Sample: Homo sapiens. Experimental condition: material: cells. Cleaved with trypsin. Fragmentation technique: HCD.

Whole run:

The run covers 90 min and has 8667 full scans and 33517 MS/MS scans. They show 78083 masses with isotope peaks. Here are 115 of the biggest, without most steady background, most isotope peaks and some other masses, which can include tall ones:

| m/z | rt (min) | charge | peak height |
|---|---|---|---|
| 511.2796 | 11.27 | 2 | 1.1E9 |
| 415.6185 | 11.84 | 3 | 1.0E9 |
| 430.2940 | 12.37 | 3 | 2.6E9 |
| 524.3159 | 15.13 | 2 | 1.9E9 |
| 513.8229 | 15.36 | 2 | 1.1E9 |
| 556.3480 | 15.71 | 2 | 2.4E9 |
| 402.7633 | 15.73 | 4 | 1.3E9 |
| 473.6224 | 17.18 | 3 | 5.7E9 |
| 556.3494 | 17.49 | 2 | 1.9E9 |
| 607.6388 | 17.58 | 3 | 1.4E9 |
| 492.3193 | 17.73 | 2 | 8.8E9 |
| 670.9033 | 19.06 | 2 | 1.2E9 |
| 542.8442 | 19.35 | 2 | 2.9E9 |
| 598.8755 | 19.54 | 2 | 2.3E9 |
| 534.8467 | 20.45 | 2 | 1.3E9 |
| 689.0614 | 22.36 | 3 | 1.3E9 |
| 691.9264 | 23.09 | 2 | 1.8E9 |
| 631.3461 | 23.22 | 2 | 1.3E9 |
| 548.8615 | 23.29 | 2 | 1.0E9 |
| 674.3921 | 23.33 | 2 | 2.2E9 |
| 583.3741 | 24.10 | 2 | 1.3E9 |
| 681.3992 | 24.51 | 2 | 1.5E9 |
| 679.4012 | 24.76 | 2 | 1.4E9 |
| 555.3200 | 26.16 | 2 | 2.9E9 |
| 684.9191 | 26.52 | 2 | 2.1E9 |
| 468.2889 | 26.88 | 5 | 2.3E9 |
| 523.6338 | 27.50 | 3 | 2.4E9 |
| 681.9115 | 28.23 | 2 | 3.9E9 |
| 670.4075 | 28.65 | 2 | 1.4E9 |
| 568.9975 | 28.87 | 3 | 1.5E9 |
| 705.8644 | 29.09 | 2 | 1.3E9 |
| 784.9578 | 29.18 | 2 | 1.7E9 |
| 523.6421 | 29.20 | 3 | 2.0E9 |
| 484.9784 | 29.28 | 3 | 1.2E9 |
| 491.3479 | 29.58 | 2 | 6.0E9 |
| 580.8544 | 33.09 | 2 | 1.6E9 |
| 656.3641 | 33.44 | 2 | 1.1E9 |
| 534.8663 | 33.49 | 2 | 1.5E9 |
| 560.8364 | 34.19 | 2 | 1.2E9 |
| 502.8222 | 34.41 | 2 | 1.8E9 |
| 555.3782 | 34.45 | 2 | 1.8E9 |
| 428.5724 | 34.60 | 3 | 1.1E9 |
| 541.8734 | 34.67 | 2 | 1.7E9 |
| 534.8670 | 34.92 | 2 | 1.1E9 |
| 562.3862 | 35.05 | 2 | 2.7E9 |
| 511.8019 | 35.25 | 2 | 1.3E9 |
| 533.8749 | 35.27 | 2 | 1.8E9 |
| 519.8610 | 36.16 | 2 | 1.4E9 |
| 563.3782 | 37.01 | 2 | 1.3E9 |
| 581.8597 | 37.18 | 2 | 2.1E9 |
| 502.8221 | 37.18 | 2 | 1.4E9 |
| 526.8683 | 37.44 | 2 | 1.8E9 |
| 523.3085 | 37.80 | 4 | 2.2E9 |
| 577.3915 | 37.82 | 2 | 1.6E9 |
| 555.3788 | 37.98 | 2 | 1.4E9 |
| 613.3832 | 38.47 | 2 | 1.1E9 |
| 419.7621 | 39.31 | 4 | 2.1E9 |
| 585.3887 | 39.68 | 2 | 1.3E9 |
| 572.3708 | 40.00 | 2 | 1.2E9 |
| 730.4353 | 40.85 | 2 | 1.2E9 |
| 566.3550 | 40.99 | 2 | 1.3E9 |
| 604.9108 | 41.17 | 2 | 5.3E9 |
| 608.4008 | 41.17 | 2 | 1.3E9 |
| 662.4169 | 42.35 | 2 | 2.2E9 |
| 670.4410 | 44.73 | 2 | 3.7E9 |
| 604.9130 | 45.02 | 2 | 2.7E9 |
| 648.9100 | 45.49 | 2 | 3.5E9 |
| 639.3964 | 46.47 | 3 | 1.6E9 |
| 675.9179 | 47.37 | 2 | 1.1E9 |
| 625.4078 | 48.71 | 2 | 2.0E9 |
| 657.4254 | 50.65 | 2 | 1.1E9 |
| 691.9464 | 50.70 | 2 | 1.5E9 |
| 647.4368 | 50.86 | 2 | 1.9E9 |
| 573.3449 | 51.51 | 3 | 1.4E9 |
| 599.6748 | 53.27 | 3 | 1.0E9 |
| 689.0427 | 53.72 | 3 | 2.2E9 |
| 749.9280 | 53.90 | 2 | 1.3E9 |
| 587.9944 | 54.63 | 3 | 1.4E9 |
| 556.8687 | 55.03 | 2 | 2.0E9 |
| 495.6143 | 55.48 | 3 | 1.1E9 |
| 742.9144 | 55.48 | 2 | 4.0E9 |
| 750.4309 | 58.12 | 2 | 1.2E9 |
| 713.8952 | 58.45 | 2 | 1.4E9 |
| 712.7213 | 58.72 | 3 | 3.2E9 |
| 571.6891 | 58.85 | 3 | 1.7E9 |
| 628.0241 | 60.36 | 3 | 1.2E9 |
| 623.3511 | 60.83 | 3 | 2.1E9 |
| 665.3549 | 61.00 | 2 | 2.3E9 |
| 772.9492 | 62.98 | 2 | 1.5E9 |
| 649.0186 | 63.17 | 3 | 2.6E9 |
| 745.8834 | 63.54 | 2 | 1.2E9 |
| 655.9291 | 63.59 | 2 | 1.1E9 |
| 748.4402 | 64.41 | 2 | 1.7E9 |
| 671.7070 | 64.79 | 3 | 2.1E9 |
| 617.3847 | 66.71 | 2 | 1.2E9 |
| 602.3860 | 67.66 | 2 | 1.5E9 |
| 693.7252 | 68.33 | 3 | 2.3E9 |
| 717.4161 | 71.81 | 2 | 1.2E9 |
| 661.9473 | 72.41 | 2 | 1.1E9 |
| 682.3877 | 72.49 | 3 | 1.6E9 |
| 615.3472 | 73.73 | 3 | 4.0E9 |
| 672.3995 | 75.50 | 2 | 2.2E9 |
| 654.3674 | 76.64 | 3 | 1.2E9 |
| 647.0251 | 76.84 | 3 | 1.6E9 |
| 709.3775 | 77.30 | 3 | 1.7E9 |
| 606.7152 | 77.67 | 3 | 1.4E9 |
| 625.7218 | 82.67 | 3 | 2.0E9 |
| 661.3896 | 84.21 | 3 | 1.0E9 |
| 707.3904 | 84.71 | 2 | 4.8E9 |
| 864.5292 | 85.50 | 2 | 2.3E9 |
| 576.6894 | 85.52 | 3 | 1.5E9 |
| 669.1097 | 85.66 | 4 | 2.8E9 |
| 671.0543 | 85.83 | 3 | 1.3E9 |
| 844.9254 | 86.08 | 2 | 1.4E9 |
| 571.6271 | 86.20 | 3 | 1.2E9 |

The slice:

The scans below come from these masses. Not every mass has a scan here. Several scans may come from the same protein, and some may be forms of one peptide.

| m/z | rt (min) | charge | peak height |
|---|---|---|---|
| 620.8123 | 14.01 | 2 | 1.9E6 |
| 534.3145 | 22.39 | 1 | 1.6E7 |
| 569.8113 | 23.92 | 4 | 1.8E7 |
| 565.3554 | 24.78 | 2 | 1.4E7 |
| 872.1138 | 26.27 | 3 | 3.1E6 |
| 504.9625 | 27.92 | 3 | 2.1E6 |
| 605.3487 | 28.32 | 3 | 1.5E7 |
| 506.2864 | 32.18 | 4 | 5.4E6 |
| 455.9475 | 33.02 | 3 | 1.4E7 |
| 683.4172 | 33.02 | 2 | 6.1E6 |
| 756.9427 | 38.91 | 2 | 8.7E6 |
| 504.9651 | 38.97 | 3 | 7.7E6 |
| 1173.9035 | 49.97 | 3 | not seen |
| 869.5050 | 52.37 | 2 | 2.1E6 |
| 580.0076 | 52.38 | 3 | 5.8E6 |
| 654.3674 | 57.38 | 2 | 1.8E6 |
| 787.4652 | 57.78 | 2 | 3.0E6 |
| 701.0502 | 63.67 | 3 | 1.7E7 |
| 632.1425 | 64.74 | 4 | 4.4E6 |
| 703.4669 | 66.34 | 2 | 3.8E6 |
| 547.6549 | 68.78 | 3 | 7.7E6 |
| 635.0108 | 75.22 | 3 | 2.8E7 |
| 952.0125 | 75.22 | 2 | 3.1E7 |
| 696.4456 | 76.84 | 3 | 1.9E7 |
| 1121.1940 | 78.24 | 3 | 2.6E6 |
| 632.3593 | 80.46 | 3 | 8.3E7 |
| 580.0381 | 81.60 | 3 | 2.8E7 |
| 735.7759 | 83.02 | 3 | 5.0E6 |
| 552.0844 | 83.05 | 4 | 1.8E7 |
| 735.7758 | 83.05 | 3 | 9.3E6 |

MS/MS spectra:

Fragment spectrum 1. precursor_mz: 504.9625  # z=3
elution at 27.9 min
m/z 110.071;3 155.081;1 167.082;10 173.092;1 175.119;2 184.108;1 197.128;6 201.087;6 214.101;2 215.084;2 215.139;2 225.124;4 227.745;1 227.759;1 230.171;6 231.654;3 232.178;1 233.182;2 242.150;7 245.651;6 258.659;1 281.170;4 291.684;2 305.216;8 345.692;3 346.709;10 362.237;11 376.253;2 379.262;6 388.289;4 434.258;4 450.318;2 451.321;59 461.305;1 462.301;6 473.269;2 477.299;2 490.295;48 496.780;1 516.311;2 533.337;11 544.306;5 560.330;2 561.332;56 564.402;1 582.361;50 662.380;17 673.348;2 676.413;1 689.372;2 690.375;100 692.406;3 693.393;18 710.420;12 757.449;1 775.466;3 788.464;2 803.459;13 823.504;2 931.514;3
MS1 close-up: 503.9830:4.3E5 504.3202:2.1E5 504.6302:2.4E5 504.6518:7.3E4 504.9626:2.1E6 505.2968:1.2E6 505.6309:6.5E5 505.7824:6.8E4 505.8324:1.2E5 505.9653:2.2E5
Interpreted peaks: 451.321 = y1 +K[TMTpro], 582.361 = y2 +M, 291.684 = y2 2+, 710.420 = y3 +Q, 823.504 = y4 +L, 362.237 = b1 +[TMTpro]-G, 490.295 = b2 +Q, 561.332 = b3 +A, 690.375 = b4 +E, 803.459 = b5 +L, 931.514 = b6 +Q, 692.406 = y3-H2O, 693.393 = y3-NH3, 473.269 = b2-NH3, 544.306 = b3-NH3, 673.348 = b4-NH3, 462.301 = a2, 533.337 = a3, 662.380 = a4, 775.466 = a5, 173.092 = int(AE-CO), 201.087 = int(AE), 242.150 = int(LQ), 305.216 = cleaved tag
Best match: [TMTpro]-GQAELQMK[TMTpro]
Posterior probability: 99%
Source protein: Nesprin-2 (SYNE2, Q8WXH0)

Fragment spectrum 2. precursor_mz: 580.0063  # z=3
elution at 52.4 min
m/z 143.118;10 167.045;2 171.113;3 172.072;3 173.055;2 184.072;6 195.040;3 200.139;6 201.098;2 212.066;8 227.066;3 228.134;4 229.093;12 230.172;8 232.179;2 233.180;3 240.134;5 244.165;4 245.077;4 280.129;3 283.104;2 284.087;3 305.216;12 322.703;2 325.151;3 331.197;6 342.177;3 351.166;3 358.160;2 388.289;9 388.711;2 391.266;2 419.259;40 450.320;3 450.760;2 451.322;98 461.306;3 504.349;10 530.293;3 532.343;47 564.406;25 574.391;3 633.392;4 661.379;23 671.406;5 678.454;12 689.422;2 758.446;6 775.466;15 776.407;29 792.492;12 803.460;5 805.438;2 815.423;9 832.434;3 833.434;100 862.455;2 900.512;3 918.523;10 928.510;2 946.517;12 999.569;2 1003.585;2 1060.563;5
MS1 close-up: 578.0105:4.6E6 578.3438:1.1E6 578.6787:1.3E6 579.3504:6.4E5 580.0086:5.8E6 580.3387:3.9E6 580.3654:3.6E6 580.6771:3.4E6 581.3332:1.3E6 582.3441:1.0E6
Interpreted peaks: 451.322 = y1 +K[TMTpro], 564.406 = y2 +L, 678.454 = y3 +N, 792.492 = y4 +N, 419.259 = b1 +[TMTpro]-N, 532.343 = b2 +L, 661.379 = b3 +E, 776.407 = b4 +D, 833.434 = b5 +G, 946.517 = b6 +I, 1060.563 = b7 +N, 775.466 = y4-NH3, 815.423 = b5-H2O, 928.510 = b6-H2O, 391.266 = a1, 504.349 = a2, 633.392 = a3, 805.438 = a5, 918.523 = a6, 143.118 = int(GI-CO), 171.113 = int(GI), 173.055 = int(DG), 200.139 = int(IN-CO), 201.098 = int(NN-CO), 227.066 = int(ED-H2O), 228.134 = int(IN), 229.093 = int(NN), 245.077 = int(ED), 342.177 = int(INN), 358.160 = int(LED), 305.216 = cleaved tag
Best match: [TMTpro]-NLEDGINNLK[TMTpro]
Posterior probability: 99%
Source protein: Nesprin-2 (SYNE2, Q8WXH0)

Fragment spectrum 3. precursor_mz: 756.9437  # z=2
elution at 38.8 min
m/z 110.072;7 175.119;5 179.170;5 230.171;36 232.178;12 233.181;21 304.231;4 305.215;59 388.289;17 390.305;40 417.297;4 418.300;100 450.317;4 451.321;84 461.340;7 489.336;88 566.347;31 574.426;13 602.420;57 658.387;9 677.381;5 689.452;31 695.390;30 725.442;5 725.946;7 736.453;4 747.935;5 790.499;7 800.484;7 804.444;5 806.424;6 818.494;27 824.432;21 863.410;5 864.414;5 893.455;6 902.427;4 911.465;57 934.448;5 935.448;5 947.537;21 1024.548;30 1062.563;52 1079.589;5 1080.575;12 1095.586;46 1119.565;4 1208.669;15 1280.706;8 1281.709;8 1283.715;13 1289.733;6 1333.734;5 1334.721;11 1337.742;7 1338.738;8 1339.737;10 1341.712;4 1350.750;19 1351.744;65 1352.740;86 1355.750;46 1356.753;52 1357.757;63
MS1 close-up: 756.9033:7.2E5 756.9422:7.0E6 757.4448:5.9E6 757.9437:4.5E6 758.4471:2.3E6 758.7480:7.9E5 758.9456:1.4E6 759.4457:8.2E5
Interpreted peaks: 451.321 = y1 +K[TMTpro], 566.347 = y2 +D, 695.390 = y3 +E, 824.432 = y4 +E, 911.465 = y5 +S, 1024.548 = y6 +L, 1095.586 = y7 +A, 418.300 = b1 +[TMTpro]-L, 489.336 = b2 +A, 602.420 = b3 +L, 689.452 = b4 +S, 818.494 = b5 +E, 947.537 = b6 +E, 1062.563 = b7 +D, 677.381 = y3-H2O, 806.424 = y4-H2O, 893.455 = y5-H2O, 800.484 = b5-H2O, 390.305 = a1, 461.340 = a2, 574.426 = a3, 790.499 = a5, 747.935 = precursor-H2O 2+, 305.215 = cleaved tag
Best match: [TMTpro]-LALSEEDK[TMTpro]
Posterior probability: 99%
Source protein: Fatty acyl-CoA reductase 1 (FAR1, Q8WVX9)

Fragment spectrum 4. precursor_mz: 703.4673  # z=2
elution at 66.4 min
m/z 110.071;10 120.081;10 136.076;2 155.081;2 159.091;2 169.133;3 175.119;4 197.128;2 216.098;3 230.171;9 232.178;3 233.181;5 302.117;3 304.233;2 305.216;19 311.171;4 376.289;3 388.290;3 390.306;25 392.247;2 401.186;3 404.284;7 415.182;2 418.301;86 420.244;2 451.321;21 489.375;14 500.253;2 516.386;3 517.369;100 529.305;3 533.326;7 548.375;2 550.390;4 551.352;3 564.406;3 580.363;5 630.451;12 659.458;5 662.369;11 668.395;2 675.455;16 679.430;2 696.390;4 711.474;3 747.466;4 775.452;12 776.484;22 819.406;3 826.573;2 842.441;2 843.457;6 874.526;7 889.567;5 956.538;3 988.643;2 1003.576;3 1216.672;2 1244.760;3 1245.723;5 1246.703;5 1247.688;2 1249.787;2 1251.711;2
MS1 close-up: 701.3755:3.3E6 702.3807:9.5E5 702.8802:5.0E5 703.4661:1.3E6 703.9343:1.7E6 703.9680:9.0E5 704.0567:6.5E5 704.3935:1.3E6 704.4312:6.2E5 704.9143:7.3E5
Interpreted peaks: 451.321 = y1 +K[TMTpro], 580.363 = y2 +E, 679.430 = y3 +V, 776.484 = y4 +P, 889.567 = y5 +L, 988.643 = y6 +V, 418.301 = b1 +[TMTpro]-L, 517.369 = b2 +V, 630.451 = b3 +L, 826.573 = b5 +PV, 390.306 = a1, 489.375 = a2, 169.133 = int(PV-CO), 197.128 = int(PV), 305.216 = cleaved tag
Best match: [TMTpro]-LVLPVEK[TMTpro]
Posterior probability: 99%
Source protein: Nesprin-2 (SYNE2, Q8WXH0)

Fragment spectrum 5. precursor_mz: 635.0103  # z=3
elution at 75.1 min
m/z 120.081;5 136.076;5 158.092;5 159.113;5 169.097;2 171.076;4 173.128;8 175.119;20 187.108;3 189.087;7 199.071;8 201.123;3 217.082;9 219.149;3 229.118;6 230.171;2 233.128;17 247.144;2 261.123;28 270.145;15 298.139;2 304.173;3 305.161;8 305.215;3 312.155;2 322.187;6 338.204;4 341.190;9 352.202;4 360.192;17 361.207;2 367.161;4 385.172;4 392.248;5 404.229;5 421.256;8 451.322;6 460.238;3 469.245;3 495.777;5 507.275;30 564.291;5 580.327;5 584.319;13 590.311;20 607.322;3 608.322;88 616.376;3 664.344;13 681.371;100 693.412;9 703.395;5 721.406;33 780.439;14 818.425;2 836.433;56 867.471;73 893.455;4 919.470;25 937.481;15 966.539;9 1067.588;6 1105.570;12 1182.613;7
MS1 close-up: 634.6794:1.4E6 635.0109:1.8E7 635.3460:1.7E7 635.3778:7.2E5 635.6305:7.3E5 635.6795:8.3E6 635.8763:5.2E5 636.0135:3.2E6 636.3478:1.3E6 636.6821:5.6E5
Interpreted peaks: 175.119 = y1 +R, 322.187 = y2 +F, 421.256 = y3 +V, 584.319 = y4 +Y, 681.371 = y5 +P, 341.190 = y5 2+, 780.439 = y6 +V, 867.471 = y7 +S, 966.539 = y8 +V, 1067.588 = y9 +T, 1182.613 = y10 +D, 392.248 = b1 +[TMTpro]-S, 507.275 = b2 +D, 608.322 = b3 +T, 721.406 = b4 +I, 836.433 = b5 +D, 937.481 = b6 +T, 158.092 = y1-NH3, 305.161 = y2-NH3, 404.229 = y3-NH3, 664.344 = y5-NH3, 590.311 = b3-H2O, 703.395 = b4-H2O, 818.425 = b5-H2O, 919.470 = b6-H2O, 1105.570 = b8-H2O, 580.327 = a3, 693.412 = a4, 159.113 = int(VS-CO), 169.097 = int(VS-H2O), 173.128 = int(TV-CO), 187.108 = int(VS), 189.087 = int(DT-CO), 199.071 = int(DT-H2O), 201.123 = int(TV), 217.082 = int(DT), 219.149 = int(VF-CO), 229.118 = int(ID), 233.128 = int(PY-CO), 247.144 = int(VF), 261.123 = int(PY), 360.192 = int(VPY), 120.081 = F immonium, 136.076 = Y immonium, 305.215 = cleaved tag
Best match: [TMTpro]-SDTIDTVSVPYVFR
Posterior probability: 99%
Source protein: DNA-directed RNA polymerase I subunit RPA2 (POLR1B, Q9H9Y6)

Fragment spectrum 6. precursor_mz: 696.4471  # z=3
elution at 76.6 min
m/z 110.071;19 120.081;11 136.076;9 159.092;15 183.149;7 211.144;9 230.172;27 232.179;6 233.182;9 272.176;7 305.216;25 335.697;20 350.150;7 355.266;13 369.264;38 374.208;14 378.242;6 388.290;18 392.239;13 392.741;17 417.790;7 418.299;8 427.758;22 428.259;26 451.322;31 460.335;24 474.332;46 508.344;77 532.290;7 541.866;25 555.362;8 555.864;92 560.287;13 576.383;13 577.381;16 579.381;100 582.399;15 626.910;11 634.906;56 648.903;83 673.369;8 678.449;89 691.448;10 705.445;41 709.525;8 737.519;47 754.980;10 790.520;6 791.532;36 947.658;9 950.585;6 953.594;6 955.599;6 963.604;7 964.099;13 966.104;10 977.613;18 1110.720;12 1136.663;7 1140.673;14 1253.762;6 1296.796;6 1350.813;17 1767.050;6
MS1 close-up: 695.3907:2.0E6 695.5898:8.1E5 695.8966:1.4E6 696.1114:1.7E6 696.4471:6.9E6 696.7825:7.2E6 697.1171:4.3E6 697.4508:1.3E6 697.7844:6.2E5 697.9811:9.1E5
Interpreted peaks: 451.322 = y1 +K[TMTpro], 508.344 = y2 +G, 579.381 = y3 +A, 678.449 = y4 +V, 791.532 = y5 +I, 977.613 = y6 +W, 1140.673 = y7 +Y, 1253.762 = y8 +I, 1350.813 = y9 +P, 737.519 = b1 +[TMTpro]-K[TMTpro], 369.264 = b1 2+, 417.790 = b2 2+ +P, 947.658 = b3 +I, 474.332 = b3 2+, 1110.720 = b4 +Y, 555.864 = b4 2+, 1296.796 = b5 +W, 648.903 = b5 2+, 705.445 = b6 2+ +I, 754.980 = b7 2+ +V, 709.525 = a1, 183.149 = int(PI-CO), 211.144 = int(PI), 350.150 = int(YW), 374.208 = int(PIY), 560.287 = int(PIYW), 673.369 = int(PIYWI), 136.076 = Y immonium, 159.092 = W immonium, 305.216 = cleaved tag
Best match: [TMTpro]-K[TMTpro]PIYWIVAGK[TMTpro]
Posterior probability: 99%
Source protein: Syndetin (VPS50, Q96JG6)

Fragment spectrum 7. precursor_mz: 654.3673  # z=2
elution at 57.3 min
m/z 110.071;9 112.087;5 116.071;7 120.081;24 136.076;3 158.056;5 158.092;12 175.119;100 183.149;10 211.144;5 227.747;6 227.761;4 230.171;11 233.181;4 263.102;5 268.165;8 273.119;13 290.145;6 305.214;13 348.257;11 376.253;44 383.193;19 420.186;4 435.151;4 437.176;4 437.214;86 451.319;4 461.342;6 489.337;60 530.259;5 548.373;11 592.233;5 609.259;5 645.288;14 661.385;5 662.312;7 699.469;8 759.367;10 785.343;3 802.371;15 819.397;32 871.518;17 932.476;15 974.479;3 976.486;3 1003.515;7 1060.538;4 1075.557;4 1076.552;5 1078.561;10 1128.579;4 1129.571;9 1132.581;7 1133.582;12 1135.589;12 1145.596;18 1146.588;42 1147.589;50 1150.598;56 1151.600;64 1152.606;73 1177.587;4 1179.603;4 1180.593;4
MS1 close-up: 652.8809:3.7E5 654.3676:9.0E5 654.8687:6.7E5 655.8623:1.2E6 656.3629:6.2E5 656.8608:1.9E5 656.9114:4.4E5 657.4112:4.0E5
Interpreted peaks: 175.119 = y1 +R, 290.145 = y2 +D, 437.214 = y3 +F, 609.259 = y5 +GD, 819.397 = y7 +PL, 932.476 = y8 +L, 376.253 = b1 +[TMTpro]-A, 489.337 = b2 +L, 699.469 = b4 +PL, 871.518 = b6 +GD, 158.092 = y1-NH3, 273.119 = y2-NH3, 420.186 = y3-NH3, 592.233 = y5-NH3, 802.371 = y7-NH3, 348.257 = a1, 461.342 = a2, 183.149 = int(LP-CO), 211.144 = int(LP), 263.102 = int(DF), 268.165 = int(PLG), 383.193 = int(PLGD), 435.151 = int(GDFD), 530.259 = int(PLGDF), 645.288 = int(PLGDFD), 112.087 = R-NH3 immonium, 120.081 = F immonium, 305.214 = cleaved tag
Best match: [TMTpro]-ALPLGDFDR
Posterior probability: 99%
Source protein: Stomatin-like protein 1 (STOML1, Q9UBI4)

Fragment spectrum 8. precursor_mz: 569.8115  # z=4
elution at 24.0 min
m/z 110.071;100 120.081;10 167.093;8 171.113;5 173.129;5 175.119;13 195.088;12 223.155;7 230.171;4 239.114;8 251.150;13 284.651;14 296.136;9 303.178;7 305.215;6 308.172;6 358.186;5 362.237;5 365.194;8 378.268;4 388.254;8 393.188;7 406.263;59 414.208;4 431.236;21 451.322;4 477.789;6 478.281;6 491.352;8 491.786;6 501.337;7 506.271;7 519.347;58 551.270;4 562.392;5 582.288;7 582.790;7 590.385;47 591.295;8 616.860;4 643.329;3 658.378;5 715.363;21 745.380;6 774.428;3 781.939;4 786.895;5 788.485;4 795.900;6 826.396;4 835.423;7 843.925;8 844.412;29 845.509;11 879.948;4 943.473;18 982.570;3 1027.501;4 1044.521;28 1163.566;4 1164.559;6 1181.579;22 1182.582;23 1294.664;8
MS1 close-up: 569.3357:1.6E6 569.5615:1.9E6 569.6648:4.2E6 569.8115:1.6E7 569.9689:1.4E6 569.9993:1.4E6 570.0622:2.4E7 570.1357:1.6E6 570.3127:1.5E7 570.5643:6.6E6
Interpreted peaks: 175.119 = y1 +R, 303.178 = y2 +Q, 431.236 = y3 +Q, 284.651 = y4 2+ +H, 715.363 = y5 +F, 358.186 = y5 2+, 844.412 = y6 +E, 943.473 = y7 +V, 1044.521 = y8 +T, 1181.579 = y9 +H, 591.295 = y9 2+, 1294.664 = y10 +L, 843.925 = y14 2+, 406.263 = b1 +[TMTpro]-T, 519.347 = b2 +I, 590.385 = b3 +A, 788.485 = b5 +PT, 845.509 = b6 +G, 982.570 = b7 +H, 491.786 = b7 2+, 616.860 = b9 2+ +LH, 478.281 = b11 3+ +TV, 414.208 = y3-NH3, 551.270 = y4-NH3, 826.396 = y6-H2O, 1027.501 = y8-NH3, 1163.566 = y9-H2O, 1164.559 = y9-NH3, 582.288 = y9-H2O 2+, 582.790 = y9-NH3 2+, 786.895 = y13-NH3 2+, 835.423 = y14-NH3 2+, 501.337 = b2-H2O, 658.378 = b10-H2O 2+, 378.268 = a1, 491.352 = a2, 562.392 = a3, 167.093 = int(GH-CO), 195.088 = int(GH), 223.155 = int(HL-CO), 239.114 = int(HT), 251.150 = int(HL), 296.136 = int(TGH), 308.172 = int(GHL), 393.188 = int(PTGH), 506.271 = int(PTGHL), 643.329 = int(PTGHLH), 110.071 = H immonium, 120.081 = F immonium, 305.215 = cleaved tag, 1182.582 = y9 M+1
Best match: [TMTpro]-TIAPTGHLHTVEFHQQR
Posterior probability: 99%
Source protein: tRNA (adenine(58)-N(1))-methyltransferase catalytic subunit TRMT61A (TRMT61A, Q96FX7)

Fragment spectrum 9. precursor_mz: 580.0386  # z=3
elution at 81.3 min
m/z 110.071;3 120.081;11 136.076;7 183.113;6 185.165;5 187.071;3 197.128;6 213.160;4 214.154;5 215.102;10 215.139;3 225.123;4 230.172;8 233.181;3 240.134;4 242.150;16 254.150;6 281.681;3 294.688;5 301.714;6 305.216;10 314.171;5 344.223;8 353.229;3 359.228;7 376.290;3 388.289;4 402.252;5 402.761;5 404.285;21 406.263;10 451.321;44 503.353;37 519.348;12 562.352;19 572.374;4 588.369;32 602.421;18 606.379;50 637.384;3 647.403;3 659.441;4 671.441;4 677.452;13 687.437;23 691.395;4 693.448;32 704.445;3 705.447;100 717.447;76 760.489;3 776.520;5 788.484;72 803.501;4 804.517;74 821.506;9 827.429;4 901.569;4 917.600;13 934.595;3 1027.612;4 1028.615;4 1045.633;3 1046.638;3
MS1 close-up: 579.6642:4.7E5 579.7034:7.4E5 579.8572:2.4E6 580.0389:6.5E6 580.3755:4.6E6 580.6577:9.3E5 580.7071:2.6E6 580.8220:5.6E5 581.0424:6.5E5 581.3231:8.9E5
Interpreted peaks: 451.321 = y1 +K[TMTpro], 693.448 = y3 +LE, 821.506 = y4 +Q, 934.595 = y5 +L, 406.263 = b1 +[TMTpro]-T, 519.348 = b2 +I, 606.379 = b3 +S, 705.447 = b4 +V, 804.517 = b5 +V, 917.600 = b6 +L, 562.352 = y2-H2O, 281.681 = y2-H2O 2+, 803.501 = y4-H2O, 402.252 = y4-H2O 2+, 588.369 = b3-H2O, 687.437 = b4-H2O, 677.452 = a4, 776.520 = a5, 185.165 = int(VL-CO), 213.160 = int(VL), 214.154 = int(LQ-CO), 242.150 = int(LQ), 305.216 = cleaved tag
Best match: [TMTpro]-TISVVLQLEK[TMTpro]
Posterior probability: 99%
Source protein: DNA repair protein XRCC1 (XRCC1, P18887)

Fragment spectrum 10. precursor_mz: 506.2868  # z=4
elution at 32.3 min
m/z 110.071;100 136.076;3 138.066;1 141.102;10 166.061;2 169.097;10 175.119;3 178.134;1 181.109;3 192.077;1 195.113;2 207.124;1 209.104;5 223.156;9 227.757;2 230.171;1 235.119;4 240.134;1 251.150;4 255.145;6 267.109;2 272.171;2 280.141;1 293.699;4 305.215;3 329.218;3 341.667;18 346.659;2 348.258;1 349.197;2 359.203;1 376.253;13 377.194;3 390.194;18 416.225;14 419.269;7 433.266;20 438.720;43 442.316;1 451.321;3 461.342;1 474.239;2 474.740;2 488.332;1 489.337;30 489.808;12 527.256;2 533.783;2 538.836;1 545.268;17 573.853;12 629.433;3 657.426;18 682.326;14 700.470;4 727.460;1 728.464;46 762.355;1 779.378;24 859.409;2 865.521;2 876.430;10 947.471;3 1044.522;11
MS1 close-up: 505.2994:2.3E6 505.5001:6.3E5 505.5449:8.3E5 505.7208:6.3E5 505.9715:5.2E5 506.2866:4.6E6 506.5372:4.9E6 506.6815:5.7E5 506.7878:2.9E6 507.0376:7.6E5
Interpreted peaks: 175.119 = y1 +R, 272.171 = y2 +P, 359.203 = y3 +S, 416.225 = y4 +G, 545.268 = y5 +E, 682.326 = y6 +H, 341.667 = y6 2+, 779.378 = y7 +P, 390.194 = y7 2+, 876.430 = y8 +P, 438.720 = y8 2+, 947.471 = y9 +A, 474.239 = y9 2+, 1044.522 = y10 +P, 376.253 = b1 +[TMTpro]-A, 489.337 = b2 +L, 657.426 = b4 +PA, 728.464 = b5 +A, 865.521 = b6 +H, 433.266 = b6 2+, 489.808 = b7 2+ +I, 573.853 = b9 2+ +PA, 255.145 = y2-NH3, 527.256 = y5-H2O, 762.355 = y7-NH3, 859.409 = y8-NH3, 348.258 = a1, 461.342 = a2, 629.433 = a4, 700.470 = a5, 141.102 = int(PA-CO), 169.097 = int(PA), 181.109 = int(AH-CO), 195.113 = int(PP), 207.124 = int(PH-CO), 209.104 = int(AH), 223.156 = int(HI-CO), 235.119 = int(PH), 240.134 = int(PAA), 251.150 = int(HI), 267.109 = int(HE), 280.141 = int(AAH), 377.194 = int(PAAH), 110.071 = H immonium, 305.215 = cleaved tag, 474.740 = y9 2+ M+1
Best match: [TMTpro]-ALPAAHIPAPPHEGSPR
Posterior probability: 99%
Source protein: Zinc finger protein with KRAB and SCAN domains 1 (ZKSCAN1, P17029)

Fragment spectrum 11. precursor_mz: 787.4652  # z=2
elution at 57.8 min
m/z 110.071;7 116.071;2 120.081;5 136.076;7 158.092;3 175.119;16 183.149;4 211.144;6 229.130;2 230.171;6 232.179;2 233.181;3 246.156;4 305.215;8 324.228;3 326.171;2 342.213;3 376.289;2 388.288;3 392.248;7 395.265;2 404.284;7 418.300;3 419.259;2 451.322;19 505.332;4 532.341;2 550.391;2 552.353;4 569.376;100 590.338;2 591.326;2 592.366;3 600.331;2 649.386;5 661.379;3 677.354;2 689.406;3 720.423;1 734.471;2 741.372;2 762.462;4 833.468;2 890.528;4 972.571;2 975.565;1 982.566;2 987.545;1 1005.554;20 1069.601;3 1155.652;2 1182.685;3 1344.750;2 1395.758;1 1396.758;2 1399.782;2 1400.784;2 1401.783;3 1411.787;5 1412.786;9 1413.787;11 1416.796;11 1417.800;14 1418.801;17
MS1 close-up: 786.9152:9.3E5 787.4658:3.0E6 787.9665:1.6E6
Interpreted peaks: 175.119 = y1 +R, 246.156 = y2 +A, 569.376 = y5 +PII, 982.566 = y9, 1069.601 = y10 +S, 1182.685 = y11 +L, 392.248 = b1 +[TMTpro]-S, 505.332 = b2 +L, 592.366 = b3 +S, 649.386 = b4 +G, 762.462 = b5 +L, 890.528 = b6 +Q, 1005.554 = b7 +D, 158.092 = y1-NH3, 229.130 = y2-NH3, 342.213 = y3-NH3, 552.353 = y5-NH3, 987.545 = b7-H2O, 734.471 = a5, 183.149 = int(PI-CO), 211.144 = int(PI), 324.228 = int(PII), 326.171 = int(DPI), 395.265 = int(PIIA), 305.215 = cleaved tag
Best match: [TMTpro]-SLSGLQDPIIAR
Posterior probability: 99%
Source protein: Kinase D-interacting substrate of 220 kDa (KIDINS220, Q9ULH0)

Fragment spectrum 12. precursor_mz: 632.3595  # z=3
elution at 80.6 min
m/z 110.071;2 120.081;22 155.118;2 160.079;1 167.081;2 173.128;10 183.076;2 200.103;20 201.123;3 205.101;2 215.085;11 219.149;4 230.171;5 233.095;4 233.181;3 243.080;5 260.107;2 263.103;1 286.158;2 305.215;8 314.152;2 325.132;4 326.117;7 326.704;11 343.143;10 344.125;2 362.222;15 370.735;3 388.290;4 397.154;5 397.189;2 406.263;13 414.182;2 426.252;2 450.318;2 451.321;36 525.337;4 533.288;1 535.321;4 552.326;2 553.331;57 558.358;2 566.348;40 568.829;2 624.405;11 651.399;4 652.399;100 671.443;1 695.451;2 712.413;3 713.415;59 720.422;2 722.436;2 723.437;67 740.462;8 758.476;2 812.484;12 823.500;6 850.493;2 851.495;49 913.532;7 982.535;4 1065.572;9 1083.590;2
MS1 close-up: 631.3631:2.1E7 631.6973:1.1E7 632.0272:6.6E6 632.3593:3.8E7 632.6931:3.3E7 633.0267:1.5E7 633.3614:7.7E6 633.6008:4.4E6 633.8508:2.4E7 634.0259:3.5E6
Interpreted peaks: 451.321 = y1 +K[TMTpro], 566.348 = y2 +D, 713.415 = y3 +F, 812.484 = y4 +V, 913.532 = y5 +T, 406.263 = b1 +[TMTpro]-T, 553.331 = b2 +F, 652.399 = b3 +V, 723.437 = b4 +A, 851.495 = b5 +Q, 982.535 = b6 +M, 1083.590 = b7 +T, 535.321 = b2-H2O, 1065.572 = b7-H2O, 525.337 = a2, 624.405 = a3, 823.500 = a5, 173.128 = int(TV-CO), 200.103 = int(AQ), 201.123 = int(TV), 205.101 = int(MT-CO), 215.085 = int(MT-H2O), 233.095 = int(MT), 260.107 = int(QM), 263.103 = int(FD), 120.081 = F immonium, 305.215 = cleaved tag
Best match: [TMTpro]-TFVAQMTVFDK[TMTpro]
Posterior probability: 99%
Source protein: Polycomb protein SUZ12 (SUZ12, Q15022)

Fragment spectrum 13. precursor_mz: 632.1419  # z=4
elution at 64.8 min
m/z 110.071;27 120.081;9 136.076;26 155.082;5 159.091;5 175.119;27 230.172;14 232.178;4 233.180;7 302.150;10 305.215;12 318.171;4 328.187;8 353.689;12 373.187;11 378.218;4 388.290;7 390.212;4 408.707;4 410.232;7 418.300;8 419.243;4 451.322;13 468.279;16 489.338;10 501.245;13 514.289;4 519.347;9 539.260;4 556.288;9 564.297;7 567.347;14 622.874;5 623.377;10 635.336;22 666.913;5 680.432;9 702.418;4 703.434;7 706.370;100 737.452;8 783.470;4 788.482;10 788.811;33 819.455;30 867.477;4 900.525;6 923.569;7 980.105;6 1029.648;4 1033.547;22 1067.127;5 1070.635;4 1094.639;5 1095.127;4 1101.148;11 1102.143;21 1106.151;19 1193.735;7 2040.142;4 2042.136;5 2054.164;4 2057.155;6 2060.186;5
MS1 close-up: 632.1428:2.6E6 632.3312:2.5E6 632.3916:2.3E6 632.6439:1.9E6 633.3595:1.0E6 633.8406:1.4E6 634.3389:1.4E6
Interpreted peaks: 175.119 = y1 +R, 419.243 = y3 +MI, 1193.735 = y7, 923.569 = y10 2+ +GYK[TMTpro], 980.105 = y11 2+ +L, 1029.648 = y12 2+ +V, 468.279 = b1 +[TMTpro]-Y, 567.347 = b2 +V, 680.432 = b3 +L, 737.452 = b4 +G, 900.525 = b5 +Y, 666.913 = b6 2+ +K[TMTpro], 136.076 = Y immonium, 305.215 = cleaved tag
Best match: [TMTpro]-YVLGYK[TMTpro]QTLK[TMTpro]MIR
Posterior probability: 99%
Source protein: Large ribosomal subunit protein eL30 (RPL30, P62888)

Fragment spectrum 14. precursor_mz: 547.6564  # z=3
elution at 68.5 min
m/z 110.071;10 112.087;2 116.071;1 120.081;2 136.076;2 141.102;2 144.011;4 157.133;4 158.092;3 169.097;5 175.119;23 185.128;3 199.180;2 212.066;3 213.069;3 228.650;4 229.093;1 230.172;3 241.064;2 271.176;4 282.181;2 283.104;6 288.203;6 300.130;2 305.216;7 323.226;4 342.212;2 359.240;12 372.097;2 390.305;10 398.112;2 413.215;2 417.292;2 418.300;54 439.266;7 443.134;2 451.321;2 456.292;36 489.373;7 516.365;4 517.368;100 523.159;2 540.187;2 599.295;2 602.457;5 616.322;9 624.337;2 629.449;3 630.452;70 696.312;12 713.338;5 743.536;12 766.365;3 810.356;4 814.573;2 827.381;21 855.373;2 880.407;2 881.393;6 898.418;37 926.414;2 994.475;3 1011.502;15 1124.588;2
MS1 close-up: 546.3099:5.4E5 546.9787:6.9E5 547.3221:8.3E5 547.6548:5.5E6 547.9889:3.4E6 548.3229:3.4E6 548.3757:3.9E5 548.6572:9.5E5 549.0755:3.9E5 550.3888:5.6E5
Interpreted peaks: 175.119 = y1 +R, 288.203 = y2 +L, 359.240 = y3 +A, 456.292 = y4 +P, 228.650 = y4 2+, 616.322 = y5 +C[Carbamidomethyl], 713.338 = y6 +N[Ammonia-loss], 827.381 = y7 +N, 898.418 = y8 +A, 1011.502 = y9 +L, 1124.588 = y10 +I, 418.300 = b1 +[TMTpro]-L, 517.368 = b2 +V, 630.452 = b3 +I, 743.536 = b4 +L, 814.573 = b5 +A, 158.092 = y1-NH3, 271.176 = y2-NH3, 342.212 = y3-NH3, 439.266 = y4-NH3, 599.295 = y5-NH3, 696.312 = y6-NH3, 810.356 = y7-NH3, 881.393 = y8-NH3, 994.475 = y9-NH3, 390.305 = a1, 489.373 = a2, 602.457 = a3, 141.102 = int(PA-CO), 157.133 = int(LA-CO), 169.097 = int(PA), 185.128 = int(LA), 212.066 = int(NN[Ammonia-loss]), 282.181 = int(PAL), 283.104 = int(ANN[Ammonia-loss]), 372.097 = int(NN[Ammonia-loss]C[Carbamidomethyl]), 443.134 = int(ANN[Ammonia-loss]C[Carbamidomethyl]), 112.087 = R-NH3 immonium, 305.216 = cleaved tag
Best match: [TMTpro]-LVILANN[Ammonia-loss]C[Carbamidomethyl]PALR
Posterior probability: 75%
Source protein: Large ribosomal subunit protein eL30 (RPL30, P62888), if the peptide is right

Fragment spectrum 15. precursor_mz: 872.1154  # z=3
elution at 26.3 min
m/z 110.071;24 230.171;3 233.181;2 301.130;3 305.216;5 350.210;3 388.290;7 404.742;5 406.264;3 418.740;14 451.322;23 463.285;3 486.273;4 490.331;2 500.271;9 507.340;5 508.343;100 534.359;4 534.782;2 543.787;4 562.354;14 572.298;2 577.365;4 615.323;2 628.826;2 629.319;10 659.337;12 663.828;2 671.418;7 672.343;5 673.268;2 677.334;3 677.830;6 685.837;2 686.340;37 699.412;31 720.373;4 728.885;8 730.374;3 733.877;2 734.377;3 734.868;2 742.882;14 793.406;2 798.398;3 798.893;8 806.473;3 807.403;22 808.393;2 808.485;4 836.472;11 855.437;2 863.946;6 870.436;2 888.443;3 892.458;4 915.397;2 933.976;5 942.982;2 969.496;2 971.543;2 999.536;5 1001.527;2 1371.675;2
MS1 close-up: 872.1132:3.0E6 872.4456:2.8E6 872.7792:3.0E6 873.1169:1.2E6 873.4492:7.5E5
Interpreted peaks: 451.322 = y1 +K[TMTpro], 508.343 = y2 +G, 659.337 = y3 +C[Trioxidation], 730.374 = y4 +A, 888.443 = y6 +GT, 1001.527 = y7 +L, 808.393 = y13 2+, 406.264 = b1 +[TMTpro]-T, 463.285 = b2 +G, 562.354 = b3 +V, 699.412 = b4 +H, 350.210 = b4 2+, 836.472 = b5 +H, 418.740 = b5 2+, 999.536 = b6 +Y, 500.271 = b6 2+, 543.787 = b7 2+ +S, 572.298 = b8 2+ +G, 629.319 = b9 2+ +N, 1371.675 = b10 +N, 686.340 = b10 2+, 742.882 = b11 2+ +I, 807.403 = b12 2+ +E, 863.946 = b13 2+ +L, 892.458 = b14 2+ +G, 942.982 = b15 2+ +T, 490.331 = y2-H2O, 870.436 = y6-H2O, 534.782 = b7-H2O 2+, 677.334 = b10-H2O 2+, 677.830 = b10-NH3 2+, 733.877 = b11-H2O 2+, 734.377 = b11-NH3 2+, 798.398 = b12-H2O 2+, 798.893 = b12-NH3 2+, 855.437 = b13-NH3 2+, 933.976 = b15-H2O 2+, 969.496 = b16-H2O 2+, 534.359 = a3, 671.418 = a4, 971.543 = a6, 301.130 = int(HY), 110.071 = H immonium, 305.216 = cleaved tag
Best match: [TMTpro]-TGVHHYSGNNIELGTAC[Trioxidation]GK[TMTpro]
Posterior probability: 90%
Source protein: Large ribosomal subunit protein eL30 (RPL30, P62888)

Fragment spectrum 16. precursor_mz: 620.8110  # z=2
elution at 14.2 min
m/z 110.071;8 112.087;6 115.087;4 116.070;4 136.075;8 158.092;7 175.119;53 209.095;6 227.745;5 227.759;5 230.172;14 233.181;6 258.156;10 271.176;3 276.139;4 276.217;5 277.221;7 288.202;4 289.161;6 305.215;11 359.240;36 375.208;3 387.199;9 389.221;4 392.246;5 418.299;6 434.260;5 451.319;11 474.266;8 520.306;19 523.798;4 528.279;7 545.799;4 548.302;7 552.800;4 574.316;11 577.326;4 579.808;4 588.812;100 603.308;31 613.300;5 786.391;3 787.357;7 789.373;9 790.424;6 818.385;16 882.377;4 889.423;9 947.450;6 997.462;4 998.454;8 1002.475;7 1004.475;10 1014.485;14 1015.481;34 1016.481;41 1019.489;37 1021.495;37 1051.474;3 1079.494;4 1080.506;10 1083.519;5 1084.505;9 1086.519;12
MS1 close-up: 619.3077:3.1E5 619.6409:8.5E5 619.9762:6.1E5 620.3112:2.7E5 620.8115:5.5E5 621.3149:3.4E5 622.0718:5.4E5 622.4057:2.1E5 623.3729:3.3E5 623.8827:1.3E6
Interpreted peaks: 175.119 = y1 +R, 288.202 = y2 +L, 359.240 = y3 +A, 474.266 = y4 +D, 603.308 = y5 +E, 789.373 = y7 +AD, 882.377 = b5, 158.092 = y1-NH3, 271.176 = y2-NH3, 574.316 = b3-CH4SO, 818.385 = b5-CH4SO, 889.423 = b6-CH4SO, 588.812 = precursor-CH4SO 2+, 112.087 = R-NH3 immonium, 305.215 = cleaved tag
Best match: [TMTpro]-M[Oxidation]ADEDALR
Posterior probability: 99%
Source protein: E3 ubiquitin-protein ligase BRE1A (RNF20, Q5VTR2)

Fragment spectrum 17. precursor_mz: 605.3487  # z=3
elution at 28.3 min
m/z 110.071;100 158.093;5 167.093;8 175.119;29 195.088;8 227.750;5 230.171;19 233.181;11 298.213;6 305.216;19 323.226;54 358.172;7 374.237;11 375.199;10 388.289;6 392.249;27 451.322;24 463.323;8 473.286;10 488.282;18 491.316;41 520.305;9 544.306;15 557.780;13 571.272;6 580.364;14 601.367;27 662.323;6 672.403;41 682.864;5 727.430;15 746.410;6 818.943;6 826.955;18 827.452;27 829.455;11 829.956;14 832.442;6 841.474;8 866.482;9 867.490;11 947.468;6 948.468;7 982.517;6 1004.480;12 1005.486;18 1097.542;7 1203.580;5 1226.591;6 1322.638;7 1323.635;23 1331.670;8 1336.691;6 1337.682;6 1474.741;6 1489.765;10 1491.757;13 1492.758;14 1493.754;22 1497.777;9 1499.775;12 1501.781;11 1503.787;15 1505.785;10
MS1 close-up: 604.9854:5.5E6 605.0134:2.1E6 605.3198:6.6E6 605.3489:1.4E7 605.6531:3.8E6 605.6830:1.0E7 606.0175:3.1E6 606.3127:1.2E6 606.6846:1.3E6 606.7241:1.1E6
Interpreted peaks: no ion series assigned
Best match: no confident match

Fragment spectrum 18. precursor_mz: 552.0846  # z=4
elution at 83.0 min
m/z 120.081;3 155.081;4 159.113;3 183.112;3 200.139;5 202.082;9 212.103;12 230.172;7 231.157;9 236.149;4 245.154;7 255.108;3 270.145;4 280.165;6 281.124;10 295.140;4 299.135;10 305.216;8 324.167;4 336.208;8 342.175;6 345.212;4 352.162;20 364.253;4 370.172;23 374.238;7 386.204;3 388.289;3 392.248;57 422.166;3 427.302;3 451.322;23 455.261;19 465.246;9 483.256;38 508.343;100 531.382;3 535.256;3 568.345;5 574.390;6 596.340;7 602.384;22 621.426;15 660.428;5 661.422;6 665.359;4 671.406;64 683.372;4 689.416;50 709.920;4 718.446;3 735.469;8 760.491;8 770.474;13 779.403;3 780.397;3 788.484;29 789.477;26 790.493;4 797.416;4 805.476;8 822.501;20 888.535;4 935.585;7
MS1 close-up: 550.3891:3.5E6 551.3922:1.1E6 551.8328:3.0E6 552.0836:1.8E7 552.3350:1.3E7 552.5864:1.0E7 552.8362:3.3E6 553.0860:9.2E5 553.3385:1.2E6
Interpreted peaks: 451.322 = y1 +K[TMTpro], 508.343 = y2 +G, 621.426 = y3 +L, 735.469 = y4 +N, 822.501 = y5 +S, 935.585 = y6 +I, 392.248 = b1 +[TMTpro]-S, 602.384 = b3 +PI, 689.416 = b4 +S, 788.484 = b5 +V, 718.446 = y4-NH3, 805.476 = y5-NH3, 671.406 = b4-H2O, 770.474 = b5-H2O, 364.253 = a1, 574.390 = a3, 661.422 = a4, 760.491 = a5, 155.081 = int(PG), 202.082 = int(SN), 212.103 = int(PGG), 299.135 = int(PGGS), 370.172 = int(PGGSA), 483.256 = int(PGGSAL), 305.216 = cleaved tag
Best match: [TMTpro]-SPISVPGGSALISNLGK[TMTpro]
Posterior probability: 99%
Source protein: Host cell factor 1 (HCFC1, P51610)

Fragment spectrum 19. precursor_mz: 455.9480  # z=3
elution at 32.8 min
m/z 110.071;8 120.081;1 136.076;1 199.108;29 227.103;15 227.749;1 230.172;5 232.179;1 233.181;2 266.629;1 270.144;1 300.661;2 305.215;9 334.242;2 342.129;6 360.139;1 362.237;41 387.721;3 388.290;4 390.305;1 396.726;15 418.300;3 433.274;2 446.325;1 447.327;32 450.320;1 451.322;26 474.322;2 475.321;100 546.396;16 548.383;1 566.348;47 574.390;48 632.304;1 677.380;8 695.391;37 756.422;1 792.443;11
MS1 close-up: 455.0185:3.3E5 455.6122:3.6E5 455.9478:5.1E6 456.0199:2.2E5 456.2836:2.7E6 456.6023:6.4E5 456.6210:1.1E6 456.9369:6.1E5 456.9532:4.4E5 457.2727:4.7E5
Interpreted peaks: 451.322 = y1 +K[TMTpro], 566.348 = y2 +D, 695.391 = y3 +E, 792.443 = y4 +P, 396.726 = y4 2+, 362.237 = b1 +[TMTpro]-G, 475.321 = b2 +L, 574.390 = b3 +V, 677.380 = y3-H2O, 387.721 = y4-H2O 2+, 334.242 = a1, 447.327 = a2, 546.396 = a3, 199.108 = int(PE-CO), 227.103 = int(PE), 342.129 = int(PED), 305.215 = cleaved tag
Best match: [TMTpro]-GLVPEDK[TMTpro]
Posterior probability: 99%
Source protein: Ubiquitin domain-containing protein UBFD1 (UBFD1, O14562)

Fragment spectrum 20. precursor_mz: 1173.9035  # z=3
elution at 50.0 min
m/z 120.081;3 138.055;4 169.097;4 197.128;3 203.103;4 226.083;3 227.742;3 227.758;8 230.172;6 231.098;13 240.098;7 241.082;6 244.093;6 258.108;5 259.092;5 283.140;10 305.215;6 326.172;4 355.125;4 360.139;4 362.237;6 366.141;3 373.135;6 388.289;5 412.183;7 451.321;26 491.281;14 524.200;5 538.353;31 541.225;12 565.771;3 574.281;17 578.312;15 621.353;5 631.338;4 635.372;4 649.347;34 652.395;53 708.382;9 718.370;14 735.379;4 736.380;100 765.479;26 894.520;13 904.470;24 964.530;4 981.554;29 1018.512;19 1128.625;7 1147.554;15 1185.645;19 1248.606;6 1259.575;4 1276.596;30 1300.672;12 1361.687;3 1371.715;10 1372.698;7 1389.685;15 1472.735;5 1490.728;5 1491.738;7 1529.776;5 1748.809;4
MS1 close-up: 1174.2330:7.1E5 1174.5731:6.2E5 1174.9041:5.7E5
Interpreted peaks: 451.321 = y1 +K[TMTpro], 538.353 = y2 +S, 652.395 = y3 +N, 765.479 = y4 +I, 894.520 = y5 +E, 981.554 = y6 +S, 1128.625 = y7 +F, 1185.645 = y8 +G, 1300.672 = y9 +N[Deamidated], 1371.715 = y10 +A, 1529.776 = y12 +GT, 362.237 = b1 +[TMTpro]-G, 491.281 = b2 +E, 578.312 = b3 +S, 649.347 = b4 +A, 736.380 = b5 +S, 904.470 = b7 +PA, 1018.512 = b8 +N, 1147.554 = b9 +E, 1276.596 = b10 +E, 1389.685 = b11 +I, 1490.728 = b12 +T, 1748.809 = b14 +EE, 635.372 = y3-NH3, 964.530 = y6-NH3, 631.338 = b4-H2O, 718.370 = b5-H2O, 1259.575 = b10-NH3, 621.353 = a4, 708.382 = a5, 1248.606 = a10, 1361.687 = a11, 169.097 = int(PA), 203.103 = int(TE-CO), 226.083 = int(NE-H2O), 231.098 = int(TE), 240.098 = int(EQ-H2O), 241.082 = int(EE-H2O), 244.093 = int(NE), 258.108 = int(EQ), 259.092 = int(EE), 283.140 = int(PAN), 355.125 = int(NEE-H2O), 360.139 = int(TEE), 373.135 = int(NEE), 412.183 = int(PANE), 541.225 = int(PANEE), 120.081 = F immonium, 305.215 = cleaved tag, 1491.738 = b12 M+1
Best match: [TMTpro]-GESASPANEEITEEQNGTAN[Deamidated]GFSEINSK[TMTpro]
Posterior probability: 99%
Source protein: Polycomb protein SUZ12 (SUZ12, Q15022)

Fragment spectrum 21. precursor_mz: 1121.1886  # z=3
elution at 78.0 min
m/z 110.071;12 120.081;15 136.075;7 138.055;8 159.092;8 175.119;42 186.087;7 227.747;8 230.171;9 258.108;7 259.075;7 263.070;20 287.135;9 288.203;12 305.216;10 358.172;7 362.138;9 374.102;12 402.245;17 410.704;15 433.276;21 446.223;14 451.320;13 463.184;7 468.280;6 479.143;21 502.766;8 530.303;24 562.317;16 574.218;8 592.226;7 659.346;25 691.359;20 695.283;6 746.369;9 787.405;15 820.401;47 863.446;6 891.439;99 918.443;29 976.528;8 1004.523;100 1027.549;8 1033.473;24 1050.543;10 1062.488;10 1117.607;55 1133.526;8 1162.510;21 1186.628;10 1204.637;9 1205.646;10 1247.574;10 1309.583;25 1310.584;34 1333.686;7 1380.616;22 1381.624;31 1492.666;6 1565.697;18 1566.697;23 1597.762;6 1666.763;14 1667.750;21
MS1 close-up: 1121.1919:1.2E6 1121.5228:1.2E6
Interpreted peaks: 175.119 = y1 +R, 288.203 = y2 +I, 402.245 = y3 +N, 530.303 = y4 +Q, 659.346 = y5 +E, 787.405 = y6 +Q, 918.443 = y7 +M, 1033.473 = y8 +D, 1162.510 = y9 +E, 1309.583 = y10 +F, 1380.616 = y11 +A, 1565.697 = y13 +GQ, 433.276 = b1 +[TMTpro]-Q, 562.317 = b2 +E, 691.359 = b3 +E, 820.401 = b4 +E, 891.439 = b5 +A, 1004.523 = b6 +L, 1117.607 = b7 +L, 1204.637 = b8 +S, 1333.686 = b9 +E, 1186.628 = b8-H2O, 863.446 = a5, 976.528 = a6, 186.087 = int(GQ), 258.108 = int(QE), 263.070 = int(M[Oxidation]D), 287.135 = int(TGQ), 358.172 = int(TGQA), 362.138 = int(M[Oxidation]DV), 463.184 = int(M[Oxidation]DVT), 479.143 = int(SEM[Oxidation]D), 120.081 = F immonium, 305.216 = cleaved tag, 1205.646 = b8 M+1, 1310.584 = y10 M+1, 1381.624 = y11 M+1, 1566.697 = y13 M+1
Best match: [TMTpro]-QEEEALLSEM[Oxidation]DVTGQAFEDMQEQNIR as its M+1 isotope
Posterior probability: 95%
Source protein: E3 ubiquitin-protein ligase BRE1A (RNF20, Q5VTR2)

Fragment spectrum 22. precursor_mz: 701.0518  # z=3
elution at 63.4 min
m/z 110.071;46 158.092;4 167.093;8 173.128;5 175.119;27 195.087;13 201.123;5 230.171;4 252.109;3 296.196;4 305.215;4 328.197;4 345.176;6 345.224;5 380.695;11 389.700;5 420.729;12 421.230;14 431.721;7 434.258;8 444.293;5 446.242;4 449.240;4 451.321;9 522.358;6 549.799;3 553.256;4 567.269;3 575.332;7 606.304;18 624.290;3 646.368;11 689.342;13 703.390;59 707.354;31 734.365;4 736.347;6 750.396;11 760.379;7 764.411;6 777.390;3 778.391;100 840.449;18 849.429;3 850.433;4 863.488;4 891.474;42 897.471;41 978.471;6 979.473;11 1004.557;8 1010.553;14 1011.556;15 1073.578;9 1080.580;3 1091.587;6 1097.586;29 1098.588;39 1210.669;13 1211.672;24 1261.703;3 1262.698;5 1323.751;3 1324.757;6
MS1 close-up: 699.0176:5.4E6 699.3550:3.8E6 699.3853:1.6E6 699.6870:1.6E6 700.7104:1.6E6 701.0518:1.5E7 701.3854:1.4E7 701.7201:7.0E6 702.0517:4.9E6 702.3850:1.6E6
Interpreted peaks: 175.119 = y1 +R, 345.224 = y3 +AV, 444.293 = y4 +V, 575.332 = y5 +M, 646.368 = y6 +A, 703.390 = y7 +G, 840.449 = y8 +H, 420.729 = y8 2+, 897.471 = y9 +G, 449.240 = y9 2+, 1010.553 = y10 +L, 1097.586 = y11 +S, 1210.669 = y12 +L, 1323.751 = y13 +I, 434.258 = b1 +[TMTpro]-E, 606.304 = b3 +GD, 707.354 = b4 +T, 778.391 = b5 +A, 891.474 = b6 +I, 1004.557 = b7 +L, 1091.587 = b8 +S, 1261.703 = b10 +LG, 158.092 = y1-NH3, 328.197 = y3-NH3, 689.342 = b4-H2O, 760.379 = b5-H2O, 1073.578 = b8-H2O, 750.396 = a5, 167.093 = int(GH-CO), 173.128 = int(LS-CO), 195.087 = int(GH), 201.123 = int(LS), 252.109 = int(GHG), 110.071 = H immonium, 305.215 = cleaved tag, 1011.556 = y10 M+1, 1098.588 = y11 M+1, 1262.698 = b10 M+1
Best match: [TMTpro]-EGDTAILSLGHGAMVAVR
Posterior probability: 99%
Source protein: tRNA (adenine(58)-N(1))-methyltransferase catalytic subunit TRMT61A (TRMT61A, Q96FX7)

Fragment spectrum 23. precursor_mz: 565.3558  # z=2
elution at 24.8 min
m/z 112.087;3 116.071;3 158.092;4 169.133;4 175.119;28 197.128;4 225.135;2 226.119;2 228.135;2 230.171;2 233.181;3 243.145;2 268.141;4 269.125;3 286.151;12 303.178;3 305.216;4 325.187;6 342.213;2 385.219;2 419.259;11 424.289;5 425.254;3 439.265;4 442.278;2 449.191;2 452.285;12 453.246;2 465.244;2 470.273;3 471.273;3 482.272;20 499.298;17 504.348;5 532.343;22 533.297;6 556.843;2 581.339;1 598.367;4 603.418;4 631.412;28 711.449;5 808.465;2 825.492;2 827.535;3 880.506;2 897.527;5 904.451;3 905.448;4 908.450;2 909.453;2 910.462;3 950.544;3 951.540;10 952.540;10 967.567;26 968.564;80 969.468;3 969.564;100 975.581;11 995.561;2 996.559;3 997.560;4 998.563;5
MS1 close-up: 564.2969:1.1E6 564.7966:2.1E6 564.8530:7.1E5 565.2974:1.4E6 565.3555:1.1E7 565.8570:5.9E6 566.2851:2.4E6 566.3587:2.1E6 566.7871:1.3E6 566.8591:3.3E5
Interpreted peaks: 175.119 = y1 +R, 303.178 = y2 +Q, 499.298 = y4 +PV, 598.367 = y5 +V, 711.449 = y6 +L, 419.259 = b1 +[TMTpro]-N, 532.343 = b2 +L, 631.412 = b3 +V, 827.535 = b5 +PV, 158.092 = y1-NH3, 286.151 = y2-NH3, 385.219 = y3-NH3, 482.272 = y4-NH3, 581.339 = y5-NH3, 504.348 = a2, 603.418 = a3, 556.843 = precursor-NH3 2+, 325.187 = int(PVQ), 112.087 = R-NH3 immonium, 305.216 = cleaved tag
Best match: [TMTpro]-NLVPVQR
Posterior probability: 99%
Source protein: Nuclear autoantigen Sp-100 (SP100, P23497) (or a close relative)

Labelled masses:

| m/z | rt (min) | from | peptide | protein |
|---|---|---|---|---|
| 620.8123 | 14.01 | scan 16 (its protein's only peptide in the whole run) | [TMTpro]-M[Oxidation]ADEDALR | RNF20 (rests on one peptide) |
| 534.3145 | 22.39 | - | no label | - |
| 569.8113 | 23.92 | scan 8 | [TMTpro]-TIAPTGHLHTVEFHQQR | TRMT61A |
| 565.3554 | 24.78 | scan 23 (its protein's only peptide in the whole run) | [TMTpro]-NLVPVQR | SP100 (or a close relative) (rests on one peptide) |
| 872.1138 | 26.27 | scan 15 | [TMTpro]-TGVHHYSGNNIELGTAC[Trioxidation]GK[TMTpro] | RPL30 |
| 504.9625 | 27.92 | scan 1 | [TMTpro]-GQAELQMK[TMTpro] | SYNE2 |
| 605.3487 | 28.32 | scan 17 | no label | - |
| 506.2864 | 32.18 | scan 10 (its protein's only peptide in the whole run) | [TMTpro]-ALPAAHIPAPPHEGSPR | ZKSCAN1 (rests on one peptide) |
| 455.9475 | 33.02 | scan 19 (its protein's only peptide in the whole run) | [TMTpro]-GLVPEDK[TMTpro] | UBFD1 (rests on one peptide) |
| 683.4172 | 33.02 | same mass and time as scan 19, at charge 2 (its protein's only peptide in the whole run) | [TMTpro]-GLVPEDK[TMTpro] | UBFD1 (rests on one peptide) |
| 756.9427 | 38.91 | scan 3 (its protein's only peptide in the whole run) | [TMTpro]-LALSEEDK[TMTpro] | FAR1 (rests on one peptide) |
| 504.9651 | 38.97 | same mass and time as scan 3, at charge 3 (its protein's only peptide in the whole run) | [TMTpro]-LALSEEDK[TMTpro] | FAR1 (rests on one peptide) |
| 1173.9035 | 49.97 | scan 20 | [TMTpro]-GESASPANEEITEEQNGTAN[Deamidated]GFSEINSK[TMTpro] | SUZ12 |
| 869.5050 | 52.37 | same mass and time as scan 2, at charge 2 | [TMTpro]-NLEDGINNLK[TMTpro] | SYNE2 |
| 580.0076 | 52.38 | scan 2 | [TMTpro]-NLEDGINNLK[TMTpro] | SYNE2 |
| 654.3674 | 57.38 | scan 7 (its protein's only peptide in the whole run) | [TMTpro]-ALPLGDFDR | STOML1 (rests on one peptide) |
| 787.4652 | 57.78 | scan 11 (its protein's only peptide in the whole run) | [TMTpro]-SLSGLQDPIIAR | KIDINS220 (rests on one peptide) |
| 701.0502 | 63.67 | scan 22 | [TMTpro]-EGDTAILSLGHGAMVAVR | TRMT61A |
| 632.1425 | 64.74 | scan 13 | [TMTpro]-YVLGYK[TMTpro]QTLK[TMTpro]MIR | RPL30 |
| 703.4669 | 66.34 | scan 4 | [TMTpro]-LVLPVEK[TMTpro] | SYNE2 |
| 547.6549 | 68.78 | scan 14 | [TMTpro]-LVILANN[Ammonia-loss]C[Carbamidomethyl]PALR (uncertain) | RPL30, if the peptide is right |
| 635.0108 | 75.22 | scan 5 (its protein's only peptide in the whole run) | [TMTpro]-SDTIDTVSVPYVFR | POLR1B (rests on one peptide) |
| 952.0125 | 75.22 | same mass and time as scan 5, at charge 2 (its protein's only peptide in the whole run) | [TMTpro]-SDTIDTVSVPYVFR | POLR1B (rests on one peptide) |
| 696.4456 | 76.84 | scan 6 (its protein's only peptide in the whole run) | [TMTpro]-K[TMTpro]PIYWIVAGK[TMTpro] | VPS50 (rests on one peptide) |
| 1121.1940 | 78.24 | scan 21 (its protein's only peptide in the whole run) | [TMTpro]-QEEEALLSEM[Oxidation]DVTGQAFEDMQEQNIR as its M+1 isotope | RNF20 (rests on one peptide) |
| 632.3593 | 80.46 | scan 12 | [TMTpro]-TFVAQMTVFDK[TMTpro] | SUZ12 |
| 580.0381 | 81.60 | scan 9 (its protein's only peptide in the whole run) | [TMTpro]-TISVVLQLEK[TMTpro] | XRCC1 (rests on one peptide) |
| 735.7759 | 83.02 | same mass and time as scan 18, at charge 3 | [TMTpro]-SPISVPGGSALISNLGK[TMTpro] | HCFC1 |
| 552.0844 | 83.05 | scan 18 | [TMTpro]-SPISVPGGSALISNLGK[TMTpro] | HCFC1 |
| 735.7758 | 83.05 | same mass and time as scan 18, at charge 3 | [TMTpro]-SPISVPGGSALISNLGK[TMTpro] | HCFC1 |

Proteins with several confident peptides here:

- Scans 1, 2 and 4: 3 peptides of Nesprin-2 (SYNE2, Q8WXH0). These scans cover residues 1223-1229, 2684-2691 and 2701-2710 of its 6885 residues.
- Scans 8 and 22: 2 peptides of tRNA (adenine(58)-N(1))-methyltransferase catalytic subunit TRMT61A (TRMT61A, Q96FX7). These scans cover residues 12-29 and 124-140 of its 289 residues.
- Scans 12 and 20: 2 peptides of Polycomb protein SUZ12 (SUZ12, Q15022). These scans cover residues 294-304 and 691-718 of its 739 residues.
- Scans 13 and 15: 2 peptides of Large ribosomal subunit protein eL30 (RPL30, P62888). These scans cover residues 27-39 and 69-87 of its 115 residues. Scan 14 may belong here too.
- Scans 16 and 21: 2 peptides of E3 ubiquitin-protein ligase BRE1A (RNF20, Q5VTR2). These scans cover residues 695-702 and 723-748 of its 975 residues.